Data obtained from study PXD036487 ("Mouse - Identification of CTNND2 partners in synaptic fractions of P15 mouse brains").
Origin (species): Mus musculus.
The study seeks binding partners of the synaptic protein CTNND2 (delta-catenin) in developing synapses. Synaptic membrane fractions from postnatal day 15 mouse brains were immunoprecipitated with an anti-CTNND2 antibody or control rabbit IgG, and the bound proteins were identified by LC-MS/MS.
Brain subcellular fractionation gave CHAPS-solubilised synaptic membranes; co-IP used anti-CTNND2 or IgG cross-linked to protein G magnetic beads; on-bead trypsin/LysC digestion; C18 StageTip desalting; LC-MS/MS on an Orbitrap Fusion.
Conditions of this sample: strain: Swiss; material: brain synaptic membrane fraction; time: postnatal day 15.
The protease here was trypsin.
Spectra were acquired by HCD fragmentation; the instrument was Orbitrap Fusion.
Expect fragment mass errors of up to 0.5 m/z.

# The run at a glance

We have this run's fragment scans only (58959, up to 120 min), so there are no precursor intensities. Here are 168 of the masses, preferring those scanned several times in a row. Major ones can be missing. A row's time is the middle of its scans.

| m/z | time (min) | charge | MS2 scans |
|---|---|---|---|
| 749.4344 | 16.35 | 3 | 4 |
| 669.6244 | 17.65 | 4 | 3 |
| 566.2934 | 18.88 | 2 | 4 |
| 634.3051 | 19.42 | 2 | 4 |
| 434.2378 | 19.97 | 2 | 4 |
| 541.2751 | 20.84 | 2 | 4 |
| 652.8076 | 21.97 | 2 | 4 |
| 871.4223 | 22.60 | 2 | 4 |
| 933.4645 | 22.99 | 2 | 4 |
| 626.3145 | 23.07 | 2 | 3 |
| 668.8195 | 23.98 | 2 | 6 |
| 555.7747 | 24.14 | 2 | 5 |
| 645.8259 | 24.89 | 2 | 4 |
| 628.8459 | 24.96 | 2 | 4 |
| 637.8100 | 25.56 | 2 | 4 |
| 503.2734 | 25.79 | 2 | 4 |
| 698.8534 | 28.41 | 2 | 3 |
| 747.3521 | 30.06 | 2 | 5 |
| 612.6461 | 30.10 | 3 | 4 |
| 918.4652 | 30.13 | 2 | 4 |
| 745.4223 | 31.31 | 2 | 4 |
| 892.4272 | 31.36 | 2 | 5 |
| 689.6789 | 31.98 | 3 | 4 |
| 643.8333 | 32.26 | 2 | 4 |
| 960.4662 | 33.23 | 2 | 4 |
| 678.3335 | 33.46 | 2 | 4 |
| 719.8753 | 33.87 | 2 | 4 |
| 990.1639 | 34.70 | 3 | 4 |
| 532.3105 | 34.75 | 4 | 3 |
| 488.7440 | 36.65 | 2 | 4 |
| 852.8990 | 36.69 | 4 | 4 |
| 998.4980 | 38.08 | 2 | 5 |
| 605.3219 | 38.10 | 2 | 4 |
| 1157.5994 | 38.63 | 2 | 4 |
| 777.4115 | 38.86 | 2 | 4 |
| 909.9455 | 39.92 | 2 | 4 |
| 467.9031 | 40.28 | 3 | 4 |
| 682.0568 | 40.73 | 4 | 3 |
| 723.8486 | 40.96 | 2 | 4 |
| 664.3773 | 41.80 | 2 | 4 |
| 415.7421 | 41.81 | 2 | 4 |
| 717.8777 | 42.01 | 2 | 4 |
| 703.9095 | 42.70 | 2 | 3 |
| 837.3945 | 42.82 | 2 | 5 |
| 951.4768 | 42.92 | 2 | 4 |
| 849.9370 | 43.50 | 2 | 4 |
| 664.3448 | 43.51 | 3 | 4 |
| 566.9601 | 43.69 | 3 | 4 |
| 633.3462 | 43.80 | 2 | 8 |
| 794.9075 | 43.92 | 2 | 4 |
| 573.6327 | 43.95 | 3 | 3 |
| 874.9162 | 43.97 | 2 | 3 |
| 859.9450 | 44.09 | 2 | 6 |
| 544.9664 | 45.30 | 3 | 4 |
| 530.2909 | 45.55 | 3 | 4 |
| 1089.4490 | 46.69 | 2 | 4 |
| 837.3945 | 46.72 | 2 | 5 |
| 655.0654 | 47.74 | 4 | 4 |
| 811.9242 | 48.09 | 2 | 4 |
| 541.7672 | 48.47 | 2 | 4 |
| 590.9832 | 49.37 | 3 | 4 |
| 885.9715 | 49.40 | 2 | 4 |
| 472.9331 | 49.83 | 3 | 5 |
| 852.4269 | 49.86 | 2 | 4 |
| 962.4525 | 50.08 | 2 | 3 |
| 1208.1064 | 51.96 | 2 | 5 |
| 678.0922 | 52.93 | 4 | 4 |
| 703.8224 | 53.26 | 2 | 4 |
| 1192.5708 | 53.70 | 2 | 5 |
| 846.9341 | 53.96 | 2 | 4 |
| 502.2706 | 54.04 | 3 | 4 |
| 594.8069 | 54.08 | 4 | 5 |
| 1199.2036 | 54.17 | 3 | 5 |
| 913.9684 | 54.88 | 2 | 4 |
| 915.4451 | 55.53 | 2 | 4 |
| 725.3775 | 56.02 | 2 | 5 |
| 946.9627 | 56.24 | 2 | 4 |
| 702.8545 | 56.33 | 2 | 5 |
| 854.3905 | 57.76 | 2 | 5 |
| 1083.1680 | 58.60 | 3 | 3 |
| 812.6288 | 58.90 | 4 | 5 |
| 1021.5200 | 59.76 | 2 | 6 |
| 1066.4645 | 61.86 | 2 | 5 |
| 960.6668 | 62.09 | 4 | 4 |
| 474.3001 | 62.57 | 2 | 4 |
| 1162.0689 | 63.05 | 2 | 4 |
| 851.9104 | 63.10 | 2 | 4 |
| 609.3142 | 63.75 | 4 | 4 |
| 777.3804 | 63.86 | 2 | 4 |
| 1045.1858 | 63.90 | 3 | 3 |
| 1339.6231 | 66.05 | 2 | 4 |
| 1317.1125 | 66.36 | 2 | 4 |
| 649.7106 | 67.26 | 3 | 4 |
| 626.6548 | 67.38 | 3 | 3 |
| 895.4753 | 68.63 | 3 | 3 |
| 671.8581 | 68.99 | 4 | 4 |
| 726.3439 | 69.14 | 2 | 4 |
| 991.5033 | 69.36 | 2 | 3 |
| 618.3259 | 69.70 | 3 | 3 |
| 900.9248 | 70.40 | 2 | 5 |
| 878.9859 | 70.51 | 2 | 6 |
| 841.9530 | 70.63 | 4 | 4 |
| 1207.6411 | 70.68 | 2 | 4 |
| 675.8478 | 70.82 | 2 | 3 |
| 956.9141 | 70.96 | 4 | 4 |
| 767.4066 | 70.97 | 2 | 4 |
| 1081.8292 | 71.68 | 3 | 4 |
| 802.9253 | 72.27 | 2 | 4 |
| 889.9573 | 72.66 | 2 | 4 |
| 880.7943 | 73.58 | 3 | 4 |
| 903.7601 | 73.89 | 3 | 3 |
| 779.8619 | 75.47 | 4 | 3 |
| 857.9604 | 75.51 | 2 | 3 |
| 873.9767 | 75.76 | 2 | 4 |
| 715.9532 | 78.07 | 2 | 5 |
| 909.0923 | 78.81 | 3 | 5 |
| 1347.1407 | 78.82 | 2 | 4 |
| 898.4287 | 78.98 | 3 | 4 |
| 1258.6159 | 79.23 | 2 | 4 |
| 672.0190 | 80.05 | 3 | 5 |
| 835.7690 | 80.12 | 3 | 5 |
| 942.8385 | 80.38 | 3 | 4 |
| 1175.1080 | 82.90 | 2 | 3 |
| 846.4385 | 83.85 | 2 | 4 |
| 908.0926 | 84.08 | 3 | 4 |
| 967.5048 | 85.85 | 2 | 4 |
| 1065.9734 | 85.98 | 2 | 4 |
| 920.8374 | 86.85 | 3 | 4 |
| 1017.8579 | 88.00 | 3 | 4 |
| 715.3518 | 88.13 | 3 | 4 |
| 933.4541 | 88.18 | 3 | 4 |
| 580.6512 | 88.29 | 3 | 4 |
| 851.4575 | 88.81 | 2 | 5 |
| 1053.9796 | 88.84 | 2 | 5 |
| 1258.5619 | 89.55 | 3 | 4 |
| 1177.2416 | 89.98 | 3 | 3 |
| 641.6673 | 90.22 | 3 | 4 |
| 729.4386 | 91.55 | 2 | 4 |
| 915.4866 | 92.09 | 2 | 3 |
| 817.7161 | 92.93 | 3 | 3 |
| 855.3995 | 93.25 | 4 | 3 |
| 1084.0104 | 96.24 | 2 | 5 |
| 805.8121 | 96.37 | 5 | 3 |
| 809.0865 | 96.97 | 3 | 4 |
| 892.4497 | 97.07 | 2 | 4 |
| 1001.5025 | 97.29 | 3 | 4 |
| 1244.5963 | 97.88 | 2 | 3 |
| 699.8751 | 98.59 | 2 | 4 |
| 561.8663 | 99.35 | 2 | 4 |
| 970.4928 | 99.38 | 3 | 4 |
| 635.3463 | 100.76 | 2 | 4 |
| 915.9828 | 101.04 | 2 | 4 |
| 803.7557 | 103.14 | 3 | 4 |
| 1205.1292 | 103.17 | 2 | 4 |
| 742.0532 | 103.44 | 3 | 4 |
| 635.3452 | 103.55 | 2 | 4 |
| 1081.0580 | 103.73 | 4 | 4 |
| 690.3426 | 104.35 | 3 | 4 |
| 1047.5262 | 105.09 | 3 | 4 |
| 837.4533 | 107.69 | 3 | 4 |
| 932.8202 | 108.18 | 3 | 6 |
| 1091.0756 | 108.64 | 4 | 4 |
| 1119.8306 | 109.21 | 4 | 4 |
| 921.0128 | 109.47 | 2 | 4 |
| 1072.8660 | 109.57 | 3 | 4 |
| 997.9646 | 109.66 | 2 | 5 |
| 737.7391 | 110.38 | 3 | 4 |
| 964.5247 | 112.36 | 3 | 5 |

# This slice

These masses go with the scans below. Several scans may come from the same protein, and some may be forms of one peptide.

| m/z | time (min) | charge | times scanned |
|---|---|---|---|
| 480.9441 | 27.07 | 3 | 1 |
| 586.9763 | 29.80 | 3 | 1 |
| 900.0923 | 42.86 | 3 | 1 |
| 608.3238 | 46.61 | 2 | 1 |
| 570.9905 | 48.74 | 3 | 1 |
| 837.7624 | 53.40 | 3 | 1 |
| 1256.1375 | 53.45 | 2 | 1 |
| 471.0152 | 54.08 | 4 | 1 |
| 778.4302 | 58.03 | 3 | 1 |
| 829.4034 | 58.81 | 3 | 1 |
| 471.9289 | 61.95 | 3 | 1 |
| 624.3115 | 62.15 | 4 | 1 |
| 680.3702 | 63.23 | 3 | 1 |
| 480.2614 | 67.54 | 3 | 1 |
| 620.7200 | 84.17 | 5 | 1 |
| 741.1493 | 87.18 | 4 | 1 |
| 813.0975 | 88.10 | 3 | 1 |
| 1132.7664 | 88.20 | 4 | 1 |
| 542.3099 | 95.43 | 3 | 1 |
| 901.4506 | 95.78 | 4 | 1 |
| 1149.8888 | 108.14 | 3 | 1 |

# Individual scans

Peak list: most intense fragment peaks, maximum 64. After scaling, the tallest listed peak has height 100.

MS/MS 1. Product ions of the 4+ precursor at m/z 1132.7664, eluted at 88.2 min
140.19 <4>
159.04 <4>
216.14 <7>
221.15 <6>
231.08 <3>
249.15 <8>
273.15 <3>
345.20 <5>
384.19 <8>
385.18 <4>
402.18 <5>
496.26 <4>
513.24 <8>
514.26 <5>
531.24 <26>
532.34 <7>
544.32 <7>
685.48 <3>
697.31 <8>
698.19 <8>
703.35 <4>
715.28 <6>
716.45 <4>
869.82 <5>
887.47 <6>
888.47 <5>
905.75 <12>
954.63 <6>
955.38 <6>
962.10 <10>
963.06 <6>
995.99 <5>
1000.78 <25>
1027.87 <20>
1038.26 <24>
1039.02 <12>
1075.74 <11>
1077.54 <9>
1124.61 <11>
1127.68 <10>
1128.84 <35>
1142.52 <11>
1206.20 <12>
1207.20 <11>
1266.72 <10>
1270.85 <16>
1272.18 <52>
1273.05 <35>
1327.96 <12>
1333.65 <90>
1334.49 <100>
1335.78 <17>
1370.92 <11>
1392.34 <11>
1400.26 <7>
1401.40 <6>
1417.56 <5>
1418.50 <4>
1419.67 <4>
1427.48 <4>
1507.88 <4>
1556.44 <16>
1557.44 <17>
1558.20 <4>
Interpreted peaks:
159.04: a2
384.19: b4-H2O
402.18: b4
513.24: b5-H2O
531.24: b5
532.34: b5 isotope
697.31: b7-H2O or y11++
715.28: b7
869.82: y14++
905.75: y15++
962.10: y16++
1027.87: y17++
1038.26: y26+++
1206.20: y20++
1270.85: y21++
1272.18: y32+++
1333.65: y34+++
1417.56: b13
1418.50: b13 isotope
1507.88: y25++
1556.44: y26++
Potential peptides:
1. ADSQEPSPFDSQQPTMLEEEEVMIAHAHPQEVYNEYVPR	0.90
Source protein: Zinc transporter ZIP6 (Slc39a6, Q8C145)

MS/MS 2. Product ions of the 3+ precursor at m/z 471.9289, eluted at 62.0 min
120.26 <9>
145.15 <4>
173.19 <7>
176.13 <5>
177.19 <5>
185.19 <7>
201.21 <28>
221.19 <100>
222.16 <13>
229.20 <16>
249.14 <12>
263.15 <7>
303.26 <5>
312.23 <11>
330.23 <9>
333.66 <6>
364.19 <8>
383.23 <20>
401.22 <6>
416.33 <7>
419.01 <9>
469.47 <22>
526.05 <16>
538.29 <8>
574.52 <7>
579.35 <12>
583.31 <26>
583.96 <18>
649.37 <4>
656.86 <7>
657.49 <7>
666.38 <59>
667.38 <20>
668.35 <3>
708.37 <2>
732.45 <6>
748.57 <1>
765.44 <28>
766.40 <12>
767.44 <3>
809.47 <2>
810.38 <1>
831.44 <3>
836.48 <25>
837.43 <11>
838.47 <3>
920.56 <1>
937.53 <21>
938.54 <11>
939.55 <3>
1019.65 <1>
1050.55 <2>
Interpreted peaks:
120.26: F immonium
221.19: a2
249.14: b2
303.26: y2
333.66: y5++
364.19: b3
383.23: y6++
416.33: y3
419.01: y7++
469.47: y8++
526.05: y9++
579.35: y4
583.31: y10++
656.86: y11++
666.38: y5
667.38: y5 isotope
765.44: y6
766.40: y6 isotope
836.48: y7
837.43: y7 isotope
937.53: y8
938.54: y8 isotope
1050.55: y9
Potential peptides:
1. TFDLTAVSYLRK	0.99
Source protein: Intermembrane lipid transfer protein VPS13C (Vps13c, Q8BX70)

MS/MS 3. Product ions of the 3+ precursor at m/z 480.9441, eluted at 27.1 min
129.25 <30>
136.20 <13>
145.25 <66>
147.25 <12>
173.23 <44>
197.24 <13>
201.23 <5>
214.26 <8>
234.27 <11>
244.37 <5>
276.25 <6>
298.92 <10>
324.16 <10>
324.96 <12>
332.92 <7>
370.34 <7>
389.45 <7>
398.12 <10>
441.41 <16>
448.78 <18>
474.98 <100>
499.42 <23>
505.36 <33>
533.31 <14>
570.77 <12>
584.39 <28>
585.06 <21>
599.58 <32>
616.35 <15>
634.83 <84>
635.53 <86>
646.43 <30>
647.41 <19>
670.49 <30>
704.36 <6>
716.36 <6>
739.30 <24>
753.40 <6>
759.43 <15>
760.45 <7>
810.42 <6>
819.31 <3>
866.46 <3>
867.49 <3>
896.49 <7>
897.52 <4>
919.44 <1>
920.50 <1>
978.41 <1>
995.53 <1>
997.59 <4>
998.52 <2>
Interpreted peaks:
145.25: a2
147.25: y1
173.23: b2
332.92: b7-H2O++
389.45: b8-H2O++
398.12: b8++
448.78: y7++
474.98: p-H2O+++
499.42: y8++
533.31: y4
584.39: y10++
634.83: y11++
646.43: y5
670.49: y12++
759.43: y6
760.45: y6 isotope
896.49: y7
897.52: y7 isotope
997.59: y8
998.52: y8 isotope
Potential peptides:
1. TATGLTHIIETRK	0.99
Source protein: Intermembrane lipid transfer protein VPS13C (Vps13c, Q8BX70)

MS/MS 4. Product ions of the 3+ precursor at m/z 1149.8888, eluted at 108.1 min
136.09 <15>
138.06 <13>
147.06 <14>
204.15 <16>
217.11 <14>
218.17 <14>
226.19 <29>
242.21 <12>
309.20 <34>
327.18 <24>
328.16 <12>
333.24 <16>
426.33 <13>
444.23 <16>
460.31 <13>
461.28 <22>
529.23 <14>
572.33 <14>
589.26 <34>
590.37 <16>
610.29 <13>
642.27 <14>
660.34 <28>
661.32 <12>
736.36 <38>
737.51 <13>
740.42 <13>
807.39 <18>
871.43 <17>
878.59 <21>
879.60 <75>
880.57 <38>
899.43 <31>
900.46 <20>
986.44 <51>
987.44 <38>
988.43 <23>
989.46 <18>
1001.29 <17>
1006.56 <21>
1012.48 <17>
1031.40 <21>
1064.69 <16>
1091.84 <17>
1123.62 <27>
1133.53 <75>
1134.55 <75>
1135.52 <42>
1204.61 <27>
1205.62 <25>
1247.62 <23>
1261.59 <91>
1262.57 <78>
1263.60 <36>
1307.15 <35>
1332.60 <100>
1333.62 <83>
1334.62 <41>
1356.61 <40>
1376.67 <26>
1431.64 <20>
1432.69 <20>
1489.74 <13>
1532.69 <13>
Interpreted peaks:
136.09: Y immonium
147.06: y1
217.11: a2
218.17: y2
333.24: y3
444.23: y4-NH3
460.31: b4
461.28: y4
572.33: b5-NH3 or y5-NH3
589.26: y5 or b5
642.27: b6-H2O
660.34: b6
661.32: b6 isotope
736.36: y6
737.51: y6 isotope
807.39: b7
879.60: y16++
899.43: y7
900.46: y7 isotope
986.44: y8
987.44: y8 isotope
1006.56: b9
1133.53: y9
1134.55: b10
1135.52: b10 isotope
1204.61: y10
1205.62: y10 isotope
1247.62: b11
1261.59: y11
1262.57: y11 isotope
1332.60: y12
1333.62: y12 isotope
1356.61: b25++
1431.64: y13
1432.69: y13 isotope
1532.69: y14
Potential peptides:
1. MISQEAFAQQLQLSDPQTVAGAFSYFQQDAK	0.99
Source protein: Lysophospholipid acyltransferase LPCAT4 (Lpcat4, Q6NVG1)

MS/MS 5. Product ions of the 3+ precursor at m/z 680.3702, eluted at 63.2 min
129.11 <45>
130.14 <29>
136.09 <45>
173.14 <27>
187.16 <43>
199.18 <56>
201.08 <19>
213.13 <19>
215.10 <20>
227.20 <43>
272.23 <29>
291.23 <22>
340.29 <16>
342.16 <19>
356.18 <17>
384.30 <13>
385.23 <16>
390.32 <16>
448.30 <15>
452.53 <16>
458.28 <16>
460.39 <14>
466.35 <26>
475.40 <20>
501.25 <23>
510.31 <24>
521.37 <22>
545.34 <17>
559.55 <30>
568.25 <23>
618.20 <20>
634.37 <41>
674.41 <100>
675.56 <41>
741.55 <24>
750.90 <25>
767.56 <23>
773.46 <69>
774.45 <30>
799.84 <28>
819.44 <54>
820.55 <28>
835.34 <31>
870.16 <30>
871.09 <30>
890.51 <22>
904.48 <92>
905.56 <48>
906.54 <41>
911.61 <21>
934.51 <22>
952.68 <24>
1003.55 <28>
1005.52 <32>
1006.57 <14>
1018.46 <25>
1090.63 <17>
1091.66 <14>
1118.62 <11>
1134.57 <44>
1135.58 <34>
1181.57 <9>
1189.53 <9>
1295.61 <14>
Interpreted peaks:
129.11: y1-H2O or b2++
291.23: y3
385.23: b3
390.32: y4
475.40: b9++
568.25: b11++
674.41: y7
675.56: y7 isotope
773.46: y8
774.45: y8 isotope
904.48: y9
905.56: y9 isotope
1003.55: y10
1090.63: y11
1091.66: y11 isotope
1118.62: b11-NH3
Potential peptides:
1. QKQPEIGPASVMVGNLVSGK	0.90
Source protein: Disco interacting protein 2 homolog C (Dip2c, E9PWR4)

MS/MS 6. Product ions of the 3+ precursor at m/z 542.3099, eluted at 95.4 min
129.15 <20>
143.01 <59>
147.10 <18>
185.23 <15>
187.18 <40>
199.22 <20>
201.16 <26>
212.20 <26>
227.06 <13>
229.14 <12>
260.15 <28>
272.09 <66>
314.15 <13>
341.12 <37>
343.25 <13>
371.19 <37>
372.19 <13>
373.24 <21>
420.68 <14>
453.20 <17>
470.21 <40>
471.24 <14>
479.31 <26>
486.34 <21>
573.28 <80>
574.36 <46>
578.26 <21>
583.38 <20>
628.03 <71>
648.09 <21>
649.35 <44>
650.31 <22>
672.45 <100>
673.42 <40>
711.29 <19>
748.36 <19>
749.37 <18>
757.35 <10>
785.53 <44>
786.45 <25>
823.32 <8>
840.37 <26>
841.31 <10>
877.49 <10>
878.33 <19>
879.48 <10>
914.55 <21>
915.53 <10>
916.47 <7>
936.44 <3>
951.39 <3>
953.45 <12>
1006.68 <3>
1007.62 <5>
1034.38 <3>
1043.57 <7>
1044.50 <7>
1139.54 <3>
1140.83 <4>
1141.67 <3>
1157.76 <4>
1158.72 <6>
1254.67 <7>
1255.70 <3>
Interpreted peaks:
129.15: y1-H2O
143.01: b2
147.10: y1
187.18: y3++
260.15: y2
272.09: b3
371.19: b4
372.19: b4 isotope
373.24: y3
420.68: b8++
486.34: y4
573.28: y5
628.03: y11++
672.45: y6
673.42: y6 isotope
711.29: b7
785.53: y7
786.45: y7 isotope
823.32: b8-NH3
840.37: b8
841.31: b8 isotope
914.55: y8
915.53: y8 isotope
936.44: b9-NH3
953.45: b9
1043.57: y9
1139.54: b11
1157.76: y10
1254.67: y11
1255.70: y11 isotope
Potential peptides:
1. AAEVPNEELVSLLLK	0.99
Source protein: Intermembrane lipid transfer protein VPS13C (Vps13c, Q8BX70)

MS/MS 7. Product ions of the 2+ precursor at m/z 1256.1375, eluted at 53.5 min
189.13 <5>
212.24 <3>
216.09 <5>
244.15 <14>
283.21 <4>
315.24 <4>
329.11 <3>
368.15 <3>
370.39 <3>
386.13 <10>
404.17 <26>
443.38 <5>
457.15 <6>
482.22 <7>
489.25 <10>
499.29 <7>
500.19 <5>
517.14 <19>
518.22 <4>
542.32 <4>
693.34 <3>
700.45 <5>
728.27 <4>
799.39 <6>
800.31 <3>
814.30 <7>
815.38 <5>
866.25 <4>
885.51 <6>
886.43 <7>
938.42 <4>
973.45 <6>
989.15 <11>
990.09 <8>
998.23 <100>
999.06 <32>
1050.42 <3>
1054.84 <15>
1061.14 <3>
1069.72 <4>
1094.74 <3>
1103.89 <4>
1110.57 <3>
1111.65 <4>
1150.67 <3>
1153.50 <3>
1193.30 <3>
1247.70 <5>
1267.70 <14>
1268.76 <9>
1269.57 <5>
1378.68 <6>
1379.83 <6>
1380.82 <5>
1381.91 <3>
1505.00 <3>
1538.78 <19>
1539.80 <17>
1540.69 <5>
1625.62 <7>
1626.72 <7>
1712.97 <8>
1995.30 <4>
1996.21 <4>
Interpreted peaks:
189.13: b2
244.15: y2
315.24: y3
386.13: b4-H2O
404.17: b4
443.38: y4
489.25: a5
499.29: b5-H2O
517.14: b5
518.22: b5 isotope
542.32: y5
728.27: b7
799.39: b8
800.31: b8 isotope
814.30: y8
815.38: y8 isotope
885.51: y9
886.43: b9
973.45: b10
989.15: y21-H2O++
998.23: y21++
1054.84: y22++
1069.72: y11
1267.70: y13
1268.76: y13 isotope
1538.78: y16
1539.80: y16 isotope
1712.97: y18
Potential peptides:
1. STSQIPNASSPSSPTALANGTVQAPK	0.99
Source protein: Lysophospholipid acyltransferase LPCAT4 (Lpcat4, Q6NVG1)

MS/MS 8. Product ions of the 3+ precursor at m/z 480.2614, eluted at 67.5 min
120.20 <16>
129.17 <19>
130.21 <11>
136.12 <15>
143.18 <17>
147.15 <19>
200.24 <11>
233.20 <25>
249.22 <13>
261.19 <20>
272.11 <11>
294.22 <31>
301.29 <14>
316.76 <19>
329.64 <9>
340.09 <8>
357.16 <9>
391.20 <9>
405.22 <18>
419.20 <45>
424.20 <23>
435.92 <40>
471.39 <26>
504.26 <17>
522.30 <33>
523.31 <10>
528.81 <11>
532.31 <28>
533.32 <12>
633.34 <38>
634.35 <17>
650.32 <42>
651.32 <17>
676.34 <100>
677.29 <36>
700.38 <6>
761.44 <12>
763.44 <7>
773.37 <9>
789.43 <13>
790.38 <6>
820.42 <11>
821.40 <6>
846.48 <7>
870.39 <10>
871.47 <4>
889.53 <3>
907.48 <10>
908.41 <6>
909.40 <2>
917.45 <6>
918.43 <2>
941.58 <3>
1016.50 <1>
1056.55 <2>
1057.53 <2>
Interpreted peaks:
120.20: F immonium
129.17: a1
147.15: y1
272.11: b2
294.22: y2
329.64: b6-H2O++
391.20: a3
405.22: y3-H2O
419.20: b3
504.26: y4-H2O or a4
522.30: y4
523.31: y4 isotope
532.31: b4
533.32: b4 isotope
650.32: y5
651.32: y5 isotope
676.34: b6
677.29: b6 isotope
763.44: y6
789.43: b7
790.38: b7 isotope
820.42: y7
821.40: y7 isotope
907.48: y8
908.41: y8 isotope
917.45: b8
918.43: b8 isotope
1016.50: b9
Potential peptides:
1. RDFLSGIQVEFK	0.99
Source protein: Intermembrane lipid transfer protein VPS13C (Vps13c, Q8BX70)

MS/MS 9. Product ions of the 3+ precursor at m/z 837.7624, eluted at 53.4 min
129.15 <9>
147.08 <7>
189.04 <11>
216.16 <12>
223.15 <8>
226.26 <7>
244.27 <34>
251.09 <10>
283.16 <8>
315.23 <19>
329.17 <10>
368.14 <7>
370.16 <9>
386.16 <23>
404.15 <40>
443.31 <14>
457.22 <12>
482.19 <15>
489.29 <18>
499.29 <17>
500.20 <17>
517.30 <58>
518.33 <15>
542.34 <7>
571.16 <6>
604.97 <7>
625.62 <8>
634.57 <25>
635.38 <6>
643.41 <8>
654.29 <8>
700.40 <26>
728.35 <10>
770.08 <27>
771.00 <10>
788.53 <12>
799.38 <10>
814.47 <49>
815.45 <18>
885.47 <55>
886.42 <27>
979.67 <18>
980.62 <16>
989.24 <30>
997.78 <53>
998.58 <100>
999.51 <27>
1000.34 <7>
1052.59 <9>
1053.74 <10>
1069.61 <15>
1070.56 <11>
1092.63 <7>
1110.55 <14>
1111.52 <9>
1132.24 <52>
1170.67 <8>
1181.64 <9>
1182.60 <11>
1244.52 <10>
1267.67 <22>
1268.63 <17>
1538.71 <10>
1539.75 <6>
Same neutral mass as scan 7, at another charge and at about the same time. Shared peaks include scan 7's y4, y5, y8, y9, y11, y13, y16 and y21++.
Interpreted peaks:
129.15: y1-H2O
147.08: y1
189.04: b2
226.26: y2-H2O
244.27: y2
315.23: y3
386.16: b4-H2O
404.15: b4
443.31: y4
489.29: a5
499.29: b5-H2O
500.20: b5-NH3
517.30: b5
518.33: b5 isotope
542.34: y5
634.57: y13++
643.41: y6
700.40: y7
728.35: b7
770.08: y16++
799.38: b8
814.47: y8
815.45: y8 isotope
885.47: y9
989.24: y21-H2O++
997.78: y21++
998.58: y10
999.51: y10 isotope
1052.59: y11-NH3 or b11-H2O
1069.61: y11
1170.67: y12
1244.52: b13
1267.67: y13
1268.63: y13 isotope
1538.71: y16
1539.75: y16 isotope
Potential peptides:
1. STSQIPNASSPSSPTALANGTVQAPK	0.99
Source protein: Lysophospholipid acyltransferase LPCAT4 (Lpcat4, Q6NVG1)

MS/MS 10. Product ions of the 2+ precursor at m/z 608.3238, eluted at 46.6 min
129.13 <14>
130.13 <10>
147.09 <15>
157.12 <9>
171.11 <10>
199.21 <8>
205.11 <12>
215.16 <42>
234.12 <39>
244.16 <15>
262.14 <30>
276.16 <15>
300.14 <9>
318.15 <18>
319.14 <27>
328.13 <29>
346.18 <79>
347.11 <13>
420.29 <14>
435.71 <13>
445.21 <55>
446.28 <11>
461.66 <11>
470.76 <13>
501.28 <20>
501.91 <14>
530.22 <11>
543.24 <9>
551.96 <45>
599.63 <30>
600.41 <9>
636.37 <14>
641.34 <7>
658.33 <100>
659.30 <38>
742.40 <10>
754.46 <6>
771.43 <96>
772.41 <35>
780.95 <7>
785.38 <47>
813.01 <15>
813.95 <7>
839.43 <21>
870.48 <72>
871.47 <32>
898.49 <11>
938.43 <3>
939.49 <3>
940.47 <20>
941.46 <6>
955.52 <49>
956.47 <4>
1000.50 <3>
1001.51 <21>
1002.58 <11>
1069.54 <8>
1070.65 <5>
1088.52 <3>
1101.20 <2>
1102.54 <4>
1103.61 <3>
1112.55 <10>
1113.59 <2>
Interpreted peaks:
129.13: y1-H2O
147.09: y1
215.16: b2
276.16: y2
318.15: a3
328.13: b3-H2O
346.18: b3
435.71: y7++
445.21: b4
446.28: b4 isotope
470.76: b8++
501.28: y8++
543.24: y4-H2O
551.96: y9++
599.63: p-H2O++
641.34: y5-NH3
658.33: y5
659.30: y5 isotope
754.46: y6-NH3
771.43: y6
772.41: y6 isotope
870.48: y7
871.47: y7 isotope
940.47: b8
941.46: b8 isotope
1001.51: y8
1002.58: y8 isotope
1069.54: b9
1070.65: b9 isotope
1102.54: y9
1103.61: y9 isotope
Potential peptides:
1. [Acetyl]-ATMVLPREEK	0.99
Source protein: Kinesin light chain 2 (Klc2, O88448)

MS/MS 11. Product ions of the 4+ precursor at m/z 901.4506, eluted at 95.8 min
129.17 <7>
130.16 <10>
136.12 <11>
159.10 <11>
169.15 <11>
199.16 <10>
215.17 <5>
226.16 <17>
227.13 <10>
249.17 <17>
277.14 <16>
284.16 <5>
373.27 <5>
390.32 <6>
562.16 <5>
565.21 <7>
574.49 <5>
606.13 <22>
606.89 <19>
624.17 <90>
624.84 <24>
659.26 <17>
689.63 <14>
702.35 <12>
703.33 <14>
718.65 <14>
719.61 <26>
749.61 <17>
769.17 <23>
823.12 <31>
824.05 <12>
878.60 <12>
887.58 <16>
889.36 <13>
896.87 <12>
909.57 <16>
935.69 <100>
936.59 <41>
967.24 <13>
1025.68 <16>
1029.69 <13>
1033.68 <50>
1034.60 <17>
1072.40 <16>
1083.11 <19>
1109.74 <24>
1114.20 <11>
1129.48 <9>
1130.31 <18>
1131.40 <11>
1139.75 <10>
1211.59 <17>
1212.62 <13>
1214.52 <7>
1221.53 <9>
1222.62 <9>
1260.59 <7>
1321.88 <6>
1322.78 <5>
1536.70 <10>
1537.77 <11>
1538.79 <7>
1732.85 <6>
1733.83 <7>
Interpreted peaks:
136.12: Y immonium
249.17: a2
277.14: b2
390.32: b3
565.21: y4
606.13: b9++ or y10++
624.17: y17+++
689.63: y19+++
702.35: y5
719.61: b11++
749.61: y14++
769.17: b12++
823.12: y15++
896.87: p-H2O++++
935.69: y17++
1033.68: y19++
1083.11: y20++
1129.48: b20-H2O++
1211.59: y10
1212.62: y10 isotope
1536.70: b12
1537.77: b12 isotope
1732.85: b14
1733.83: b14 isotope
Potential peptides:
1. IYLEENYERINVPVPQFGGGDPADIIHDFQR isolated at M+1	0.90
Source protein: Integral membrane protein 2C (Itm2c, Q91VK4)

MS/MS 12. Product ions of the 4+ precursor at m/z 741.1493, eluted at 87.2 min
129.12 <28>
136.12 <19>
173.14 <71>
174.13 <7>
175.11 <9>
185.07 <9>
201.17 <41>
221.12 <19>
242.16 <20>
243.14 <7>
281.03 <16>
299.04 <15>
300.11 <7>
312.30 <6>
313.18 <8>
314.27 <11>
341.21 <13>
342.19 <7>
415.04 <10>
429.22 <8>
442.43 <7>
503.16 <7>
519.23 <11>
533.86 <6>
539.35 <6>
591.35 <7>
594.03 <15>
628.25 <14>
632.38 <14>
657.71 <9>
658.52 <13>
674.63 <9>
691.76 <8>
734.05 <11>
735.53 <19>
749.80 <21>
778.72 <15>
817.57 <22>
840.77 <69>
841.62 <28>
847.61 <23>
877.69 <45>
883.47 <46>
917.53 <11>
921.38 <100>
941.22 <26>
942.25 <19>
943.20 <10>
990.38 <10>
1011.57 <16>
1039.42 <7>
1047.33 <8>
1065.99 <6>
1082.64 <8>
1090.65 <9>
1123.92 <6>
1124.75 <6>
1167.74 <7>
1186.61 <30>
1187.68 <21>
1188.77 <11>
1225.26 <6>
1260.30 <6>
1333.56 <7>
Interpreted peaks:
173.14: a2
175.11: y1
201.17: b2
314.27: b3
442.43: b4
519.23: y4
539.35: b10++
594.03: y10++
628.25: b6
632.38: y5
674.63: y17+++
749.80: y19+++
778.72: y20+++
840.77: y22+++
883.47: y23+++
990.38: y8
1123.92: y19++
1186.61: y10
1187.68: y10 isotope
1260.30: y22++
Potential peptides:
1. TVLQADSPQHDVEILKPVNMLLCIQR isolated at M+1	0.95
Source protein: Intermembrane lipid transfer protein VPS13C (Vps13c, Q8BX70)

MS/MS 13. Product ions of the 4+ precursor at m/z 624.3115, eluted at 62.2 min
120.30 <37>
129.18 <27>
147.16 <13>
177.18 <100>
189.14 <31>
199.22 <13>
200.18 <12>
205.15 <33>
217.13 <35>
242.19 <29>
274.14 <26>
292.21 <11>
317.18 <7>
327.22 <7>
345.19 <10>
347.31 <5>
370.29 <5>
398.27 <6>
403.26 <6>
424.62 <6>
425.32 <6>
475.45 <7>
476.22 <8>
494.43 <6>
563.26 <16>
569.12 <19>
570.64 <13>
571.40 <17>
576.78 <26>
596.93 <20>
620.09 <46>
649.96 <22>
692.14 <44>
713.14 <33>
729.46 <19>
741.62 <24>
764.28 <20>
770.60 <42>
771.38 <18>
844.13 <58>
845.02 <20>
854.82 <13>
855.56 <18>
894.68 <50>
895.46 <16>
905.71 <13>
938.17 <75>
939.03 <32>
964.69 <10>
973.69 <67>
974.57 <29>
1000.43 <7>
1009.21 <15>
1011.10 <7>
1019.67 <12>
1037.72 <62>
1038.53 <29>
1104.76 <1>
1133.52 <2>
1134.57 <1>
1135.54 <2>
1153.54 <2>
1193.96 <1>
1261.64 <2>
Interpreted peaks:
120.30: F immonium
129.18: y1-H2O
147.16: y1
177.18: a2
205.15: b2
274.14: b3-H2O
292.21: b3
347.31: y3
403.26: b4-H2O
476.22: y4-H2O
494.43: y4
563.26: y14+++
596.93: y15+++
692.14: y19+++
713.14: y12++
764.28: y21+++
770.60: y13++
844.13: y14++
894.68: y15++
938.17: y16++
964.69: y17-H2O++
973.69: y17++
1009.21: y18++
1037.72: y19++
1261.64: y11
Potential peptides:
1. GFSEGAASTFDYSLKDRAPFTVK	0.99
Source protein: Intermembrane lipid transfer protein VPS13C (Vps13c, Q8BX70)

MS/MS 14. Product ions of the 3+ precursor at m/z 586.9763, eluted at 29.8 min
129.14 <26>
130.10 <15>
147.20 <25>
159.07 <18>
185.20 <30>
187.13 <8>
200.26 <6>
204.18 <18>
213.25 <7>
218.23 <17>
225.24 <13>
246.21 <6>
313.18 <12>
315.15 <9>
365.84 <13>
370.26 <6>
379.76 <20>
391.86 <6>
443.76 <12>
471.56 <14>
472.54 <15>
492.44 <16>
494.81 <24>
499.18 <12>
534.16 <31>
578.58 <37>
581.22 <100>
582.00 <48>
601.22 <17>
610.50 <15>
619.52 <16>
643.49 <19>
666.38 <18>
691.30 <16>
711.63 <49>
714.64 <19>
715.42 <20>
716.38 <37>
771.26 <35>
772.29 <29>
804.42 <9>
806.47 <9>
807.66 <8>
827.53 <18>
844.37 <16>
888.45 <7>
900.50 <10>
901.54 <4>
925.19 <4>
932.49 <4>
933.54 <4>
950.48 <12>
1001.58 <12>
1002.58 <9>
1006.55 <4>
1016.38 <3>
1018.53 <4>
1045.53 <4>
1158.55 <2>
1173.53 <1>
Interpreted peaks:
129.14: y1-H2O
147.20: y1
200.26: y2-H2O
204.18: b3++
218.23: y2
313.18: y3-H2O
379.76: b6++
492.44: y10-H2O++
494.81: b8++
581.22: p-H2O+++
601.22: y6
610.50: y12-H2O++
619.52: y12++
711.63: y14-H2O++
714.64: b13++
771.26: b14++ or y8
900.50: y9
901.54: y9 isotope
1001.58: y10
1002.58: y10 isotope
1158.55: b10
Potential peptides:
1. YRSDVHTEAVQAALAK	0.99
Source protein: Disco interacting protein 2 homolog C (Dip2c, E9PWR4)

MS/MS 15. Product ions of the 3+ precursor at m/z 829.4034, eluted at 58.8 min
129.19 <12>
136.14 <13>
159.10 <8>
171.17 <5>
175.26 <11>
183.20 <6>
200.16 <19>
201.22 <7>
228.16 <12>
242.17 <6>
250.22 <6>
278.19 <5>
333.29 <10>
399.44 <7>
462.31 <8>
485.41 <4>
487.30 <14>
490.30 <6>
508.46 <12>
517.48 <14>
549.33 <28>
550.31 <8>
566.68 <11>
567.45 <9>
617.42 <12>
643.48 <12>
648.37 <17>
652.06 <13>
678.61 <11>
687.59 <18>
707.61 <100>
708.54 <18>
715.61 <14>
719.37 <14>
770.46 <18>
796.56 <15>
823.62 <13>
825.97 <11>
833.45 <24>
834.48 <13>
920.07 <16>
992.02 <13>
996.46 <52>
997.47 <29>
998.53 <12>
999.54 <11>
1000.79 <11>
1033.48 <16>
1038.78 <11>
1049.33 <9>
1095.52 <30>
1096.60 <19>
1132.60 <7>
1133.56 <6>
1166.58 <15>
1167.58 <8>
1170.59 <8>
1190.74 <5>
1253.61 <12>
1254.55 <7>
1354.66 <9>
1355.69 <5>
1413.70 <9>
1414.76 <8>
Interpreted peaks:
136.14: Y immonium
175.26: y1
200.16: a2
228.16: b2
333.29: y3
462.31: y4
485.41: b4
517.48: b10++
549.33: y5
550.31: y5 isotope
566.68: b11++
617.42: b12++
643.48: b6
648.37: y6
719.37: y7
823.62: p-H2O+++
833.45: y8
834.48: y8 isotope
920.07: b18++
996.46: y9
997.47: y9 isotope
1033.48: b10
1095.52: y10
1096.60: y10 isotope
1132.60: b11
1133.56: b11 isotope
1166.58: y11
1167.58: y11 isotope
1253.61: y12
1254.55: y12 isotope
1354.66: y13
1355.69: y13 isotope
Potential peptides:
1. NIKESASSSEVTSAVYNAVSEGTR	0.99
Source protein: Zinc transporter ZIP6 (Slc39a6, Q8C145)

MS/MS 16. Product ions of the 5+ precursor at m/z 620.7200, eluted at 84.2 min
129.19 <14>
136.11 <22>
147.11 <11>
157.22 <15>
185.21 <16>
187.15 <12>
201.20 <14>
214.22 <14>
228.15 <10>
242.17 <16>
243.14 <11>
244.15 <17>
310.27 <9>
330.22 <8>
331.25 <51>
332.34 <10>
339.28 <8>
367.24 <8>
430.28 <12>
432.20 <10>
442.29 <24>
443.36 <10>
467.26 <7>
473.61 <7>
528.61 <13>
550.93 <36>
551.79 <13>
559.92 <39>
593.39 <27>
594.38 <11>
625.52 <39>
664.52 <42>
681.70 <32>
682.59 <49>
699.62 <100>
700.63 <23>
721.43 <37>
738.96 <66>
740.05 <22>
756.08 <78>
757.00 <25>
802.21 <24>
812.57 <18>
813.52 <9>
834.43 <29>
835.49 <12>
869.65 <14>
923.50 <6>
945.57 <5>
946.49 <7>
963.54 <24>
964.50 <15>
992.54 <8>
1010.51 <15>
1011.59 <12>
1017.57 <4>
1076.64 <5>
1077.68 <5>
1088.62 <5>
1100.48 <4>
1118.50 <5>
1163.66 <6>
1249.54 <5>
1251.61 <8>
Interpreted peaks:
129.19: y1-H2O
136.11: Y immonium
147.11: y1
228.15: b3-H2O
310.27: y2
473.61: b9++
559.92: b11++
625.52: b12++
681.70: b13++
699.62: y11++
738.96: b14++
756.08: y12++
812.57: y13++
869.65: y14++
946.49: b9
1017.57: b10
1077.68: y18++
1100.48: b11-H2O
1118.50: b11
1249.54: b12
Potential peptides:
1. TSGHDHPDVATMLNILALVYRDQNKYK	0.90
Source protein: Kinesin light chain 2 (Klc2, O88448) (or a close relative)

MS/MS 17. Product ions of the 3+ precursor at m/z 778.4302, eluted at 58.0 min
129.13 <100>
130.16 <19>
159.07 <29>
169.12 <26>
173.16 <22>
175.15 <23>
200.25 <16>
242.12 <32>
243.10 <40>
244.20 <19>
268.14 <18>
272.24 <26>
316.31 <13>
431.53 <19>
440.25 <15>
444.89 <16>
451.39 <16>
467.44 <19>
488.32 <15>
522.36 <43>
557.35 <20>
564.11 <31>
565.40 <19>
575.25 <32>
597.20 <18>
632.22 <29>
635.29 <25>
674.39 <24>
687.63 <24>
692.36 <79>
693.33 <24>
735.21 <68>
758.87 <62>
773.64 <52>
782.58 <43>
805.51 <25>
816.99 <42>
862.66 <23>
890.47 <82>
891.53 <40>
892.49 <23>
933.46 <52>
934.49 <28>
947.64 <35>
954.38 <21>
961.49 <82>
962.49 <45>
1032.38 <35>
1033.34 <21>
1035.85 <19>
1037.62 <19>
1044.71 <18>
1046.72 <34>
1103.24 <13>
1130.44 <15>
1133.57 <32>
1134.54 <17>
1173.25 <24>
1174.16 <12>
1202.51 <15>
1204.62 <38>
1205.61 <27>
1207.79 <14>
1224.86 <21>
Interpreted peaks:
129.13: y1-H2O
159.07: y3++
242.12: b2
467.44: b9++
488.32: y5
557.35: y6-H2O
565.40: b11++
575.25: y6
674.39: y7
805.51: b8
890.47: y9
891.53: y9 isotope
933.46: b9
934.49: b9 isotope
961.49: y10
962.49: y10 isotope
1032.38: y11
1033.34: y11 isotope
1037.62: y22-H2O++
1044.71: b22++
1046.72: y22++
1133.57: y12
1134.54: y12 isotope
1204.62: y13
1205.61: y13 isotope
Potential peptides:
1. LKPPANIAQPVATAATDVSNGAVK	0.98
Source protein: Protein strawberry notch homolog 1 (Sbno1, Q689Z5)

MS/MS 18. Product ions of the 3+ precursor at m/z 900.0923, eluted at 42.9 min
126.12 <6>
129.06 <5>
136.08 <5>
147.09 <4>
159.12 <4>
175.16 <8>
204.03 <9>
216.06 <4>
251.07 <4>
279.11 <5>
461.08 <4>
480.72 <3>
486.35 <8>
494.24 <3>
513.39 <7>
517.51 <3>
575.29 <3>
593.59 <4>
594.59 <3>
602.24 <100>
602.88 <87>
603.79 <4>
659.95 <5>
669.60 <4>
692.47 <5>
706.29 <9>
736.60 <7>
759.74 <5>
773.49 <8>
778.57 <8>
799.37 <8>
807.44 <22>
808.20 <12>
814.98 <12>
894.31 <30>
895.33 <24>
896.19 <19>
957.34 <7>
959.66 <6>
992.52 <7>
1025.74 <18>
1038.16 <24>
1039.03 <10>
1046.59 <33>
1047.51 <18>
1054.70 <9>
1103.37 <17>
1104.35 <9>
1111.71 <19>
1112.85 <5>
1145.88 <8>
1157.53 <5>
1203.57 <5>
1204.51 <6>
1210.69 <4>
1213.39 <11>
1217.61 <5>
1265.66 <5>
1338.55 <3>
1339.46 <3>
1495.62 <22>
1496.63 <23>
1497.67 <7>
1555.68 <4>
Interpreted peaks:
175.16: y1
251.07: a2
279.11: b2
494.24: b4
602.24: y15+++ or y10++
659.95: y11++
773.49: y13++
778.57: y20+++
807.44: y21+++
894.31: p-H2O+++
1046.59: y18++
1103.37: y19++
1203.57: y10
1210.69: y21++
1495.62: b13
1496.63: b13 isotope
Potential peptides:
1. YDSQLSSNEEKVDPGERPESYLR	0.90
Source protein: Zinc transporter ZIP6 (Slc39a6, Q8C145)

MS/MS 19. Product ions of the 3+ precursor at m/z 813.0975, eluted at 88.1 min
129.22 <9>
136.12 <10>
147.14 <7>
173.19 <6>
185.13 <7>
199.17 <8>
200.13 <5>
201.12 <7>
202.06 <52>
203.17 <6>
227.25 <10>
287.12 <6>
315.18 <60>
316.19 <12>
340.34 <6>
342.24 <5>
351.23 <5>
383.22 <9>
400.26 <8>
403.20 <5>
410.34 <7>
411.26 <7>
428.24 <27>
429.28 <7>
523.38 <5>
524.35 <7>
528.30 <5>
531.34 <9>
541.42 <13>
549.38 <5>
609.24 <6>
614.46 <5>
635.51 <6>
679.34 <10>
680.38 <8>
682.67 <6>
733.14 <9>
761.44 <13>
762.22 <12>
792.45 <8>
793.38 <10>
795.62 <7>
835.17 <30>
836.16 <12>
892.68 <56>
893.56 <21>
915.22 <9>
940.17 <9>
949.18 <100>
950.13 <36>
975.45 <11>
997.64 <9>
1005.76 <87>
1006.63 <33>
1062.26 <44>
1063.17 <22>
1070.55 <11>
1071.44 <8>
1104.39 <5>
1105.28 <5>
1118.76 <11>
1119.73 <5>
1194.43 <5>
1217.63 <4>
Interpreted peaks:
147.14: y1
185.13: b2-NH3
202.06: b2
287.12: a3
315.18: b3
403.20: y4
411.26: b4-NH3
428.24: b4
429.28: b4 isotope
523.38: b5-H2O
524.35: b5-NH3
531.34: y5
541.42: b5
733.14: y13++
761.44: y14++
835.17: y15++
892.68: y16++
940.17: y17-H2O++
949.18: y17++
975.45: y9
1005.76: y18++
1062.26: y19++
1070.55: y10-H2O
1071.44: y10-H2O isotope
1118.76: y20++
Potential peptides:
1. SNLLILDFGTFQLNSKDQGAQK	0.99
Source protein: Intermembrane lipid transfer protein VPS13C (Vps13c, Q8BX70)

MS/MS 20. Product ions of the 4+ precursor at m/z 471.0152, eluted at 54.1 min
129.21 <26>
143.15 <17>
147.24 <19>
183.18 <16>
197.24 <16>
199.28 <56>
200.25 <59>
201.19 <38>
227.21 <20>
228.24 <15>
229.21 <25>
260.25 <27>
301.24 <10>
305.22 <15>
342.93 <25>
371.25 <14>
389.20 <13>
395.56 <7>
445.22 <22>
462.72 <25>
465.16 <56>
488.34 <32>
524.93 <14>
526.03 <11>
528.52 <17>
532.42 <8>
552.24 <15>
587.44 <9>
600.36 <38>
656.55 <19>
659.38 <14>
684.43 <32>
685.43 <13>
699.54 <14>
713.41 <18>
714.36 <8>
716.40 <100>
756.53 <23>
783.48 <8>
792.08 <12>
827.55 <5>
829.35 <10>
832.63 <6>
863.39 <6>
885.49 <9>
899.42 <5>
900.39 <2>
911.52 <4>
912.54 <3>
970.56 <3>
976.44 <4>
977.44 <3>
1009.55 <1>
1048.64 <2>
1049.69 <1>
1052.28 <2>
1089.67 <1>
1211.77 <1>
Interpreted peaks:
129.21: y1-H2O
147.24: y1
200.25: a2
260.25: y2
342.93: y6++
371.25: y3-H2O
389.20: y3
488.34: y4
524.93: y9++
528.52: y13+++
552.24: y14+++
587.44: y5
684.43: y6
685.43: y6 isotope
699.54: y11++
756.53: y12++
783.48: y7
792.08: y13++
827.55: y14++
911.52: y8
912.54: y8 isotope
970.56: b8
1048.64: y9
1049.69: y9 isotope
1211.77: y10
Potential peptides:
1. NLAANWYHKVPVVEIK	0.99
Source protein: Intermembrane lipid transfer protein VPS13C (Vps13c, Q8BX70)

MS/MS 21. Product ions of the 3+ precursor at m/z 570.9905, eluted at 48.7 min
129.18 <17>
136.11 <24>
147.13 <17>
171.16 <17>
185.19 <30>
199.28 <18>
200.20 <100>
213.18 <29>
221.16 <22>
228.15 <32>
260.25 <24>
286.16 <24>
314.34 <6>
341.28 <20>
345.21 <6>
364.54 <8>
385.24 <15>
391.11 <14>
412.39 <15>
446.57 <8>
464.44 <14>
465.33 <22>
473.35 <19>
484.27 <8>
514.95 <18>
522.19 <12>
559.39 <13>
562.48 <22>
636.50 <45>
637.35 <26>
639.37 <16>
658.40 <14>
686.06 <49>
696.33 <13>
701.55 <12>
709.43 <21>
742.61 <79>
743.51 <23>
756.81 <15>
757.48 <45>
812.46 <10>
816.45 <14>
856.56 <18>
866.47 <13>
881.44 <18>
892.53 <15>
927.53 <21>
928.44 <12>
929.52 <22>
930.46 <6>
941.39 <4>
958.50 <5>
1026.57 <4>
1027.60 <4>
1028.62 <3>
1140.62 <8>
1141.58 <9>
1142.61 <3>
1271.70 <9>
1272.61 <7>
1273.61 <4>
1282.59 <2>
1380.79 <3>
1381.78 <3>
Interpreted peaks:
147.13: y1
200.20: a2
228.15: b2
341.28: b3
412.39: y3
464.44: y8++
636.50: y11++
686.06: y12++
742.61: y13++
812.46: y7
881.44: b8-H2O
927.53: y8
928.44: y8 isotope
1026.57: y9
1140.62: y10
1271.70: y11
1272.61: y11 isotope
1282.59: b12-NH3
Potential peptides:
1. NIIVMNVDSLSIHKK	0.99
Source protein: Intermembrane lipid transfer protein VPS13C (Vps13c, Q8BX70)

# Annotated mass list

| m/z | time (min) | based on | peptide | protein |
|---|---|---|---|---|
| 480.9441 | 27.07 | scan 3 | TATGLTHIIETRK | Vps13c |
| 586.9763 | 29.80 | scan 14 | YRSDVHTEAVQAALAK | Dip2c |
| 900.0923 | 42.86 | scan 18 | YDSQLSSNEEKVDPGERPESYLR | Slc39a6 |
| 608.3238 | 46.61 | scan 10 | [Acetyl]-ATMVLPREEK | Klc2 |
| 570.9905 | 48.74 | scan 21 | NIIVMNVDSLSIHKK | Vps13c |
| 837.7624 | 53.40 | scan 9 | STSQIPNASSPSSPTALANGTVQAPK | Lpcat4 |
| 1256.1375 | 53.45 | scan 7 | STSQIPNASSPSSPTALANGTVQAPK | Lpcat4 |
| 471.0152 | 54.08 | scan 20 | NLAANWYHKVPVVEIK | Vps13c |
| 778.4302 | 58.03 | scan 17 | LKPPANIAQPVATAATDVSNGAVK | Sbno1 |
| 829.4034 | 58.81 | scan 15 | NIKESASSSEVTSAVYNAVSEGTR | Slc39a6 |
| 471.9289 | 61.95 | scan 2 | TFDLTAVSYLRK | Vps13c |
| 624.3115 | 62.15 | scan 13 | GFSEGAASTFDYSLKDRAPFTVK | Vps13c |
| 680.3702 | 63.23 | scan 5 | QKQPEIGPASVMVGNLVSGK | Dip2c |
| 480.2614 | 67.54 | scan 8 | RDFLSGIQVEFK | Vps13c |
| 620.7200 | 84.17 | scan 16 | TSGHDHPDVATMLNILALVYRDQNKYK | Klc2 (or a close relative) |
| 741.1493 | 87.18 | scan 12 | TVLQADSPQHDVEILKPVNMLLCIQR isolated at M+1 | Vps13c |
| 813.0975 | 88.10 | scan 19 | SNLLILDFGTFQLNSKDQGAQK | Vps13c |
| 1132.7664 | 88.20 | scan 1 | ADSQEPSPFDSQQPTMLEEEEVMIAHAHPQEVYNEYVPR | Slc39a6 |
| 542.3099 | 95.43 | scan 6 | AAEVPNEELVSLLLK | Vps13c |
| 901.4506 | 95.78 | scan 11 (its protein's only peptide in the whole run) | IYLEENYERINVPVPQFGGGDPADIIHDFQR isolated at M+1 | Itm2c (rests on one peptide) |
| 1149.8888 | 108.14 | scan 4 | MISQEAFAQQLQLSDPQTVAGAFSYFQQDAK | Lpcat4 |

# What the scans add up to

- Scans 1, 15 and 18: 3 peptides of Zinc transporter ZIP6 (Slc39a6, Q8C145). These scans cover residues 184-207 and 483-544 of its 765 residues.
- Scans 2, 3, 6, 8, 12, 13, 19, 20 and 21: 9 peptides of Intermembrane lipid transfer protein VPS13C (Vps13c, Q8BX70). These scans cover residues 673-685, 710-731, 899-913, 949-960, 1328-1343, 1643-1657, 1816-1841, 2400-2422 and 3176-3187 of its 3748 residues.
- Scans 4, 7 and 9: 2 peptides of Lysophospholipid acyltransferase LPCAT4 (Lpcat4, Q6NVG1). These scans cover residues 354-384 and 495-520 of its 524 residues.
- Scans 5 and 14: 2 peptides of Disco interacting protein 2 homolog C (Dip2c, E9PWR4). These scans cover residues 87-102 and 929-948 of its 1557 residues.
- Scans 10 and 16: 2 peptides of Kinesin light chain 2 (Klc2, O88448). These scans cover residues 2-11 and 230-256 of its 599 residues. 1 of the peptides could also come from a close relative.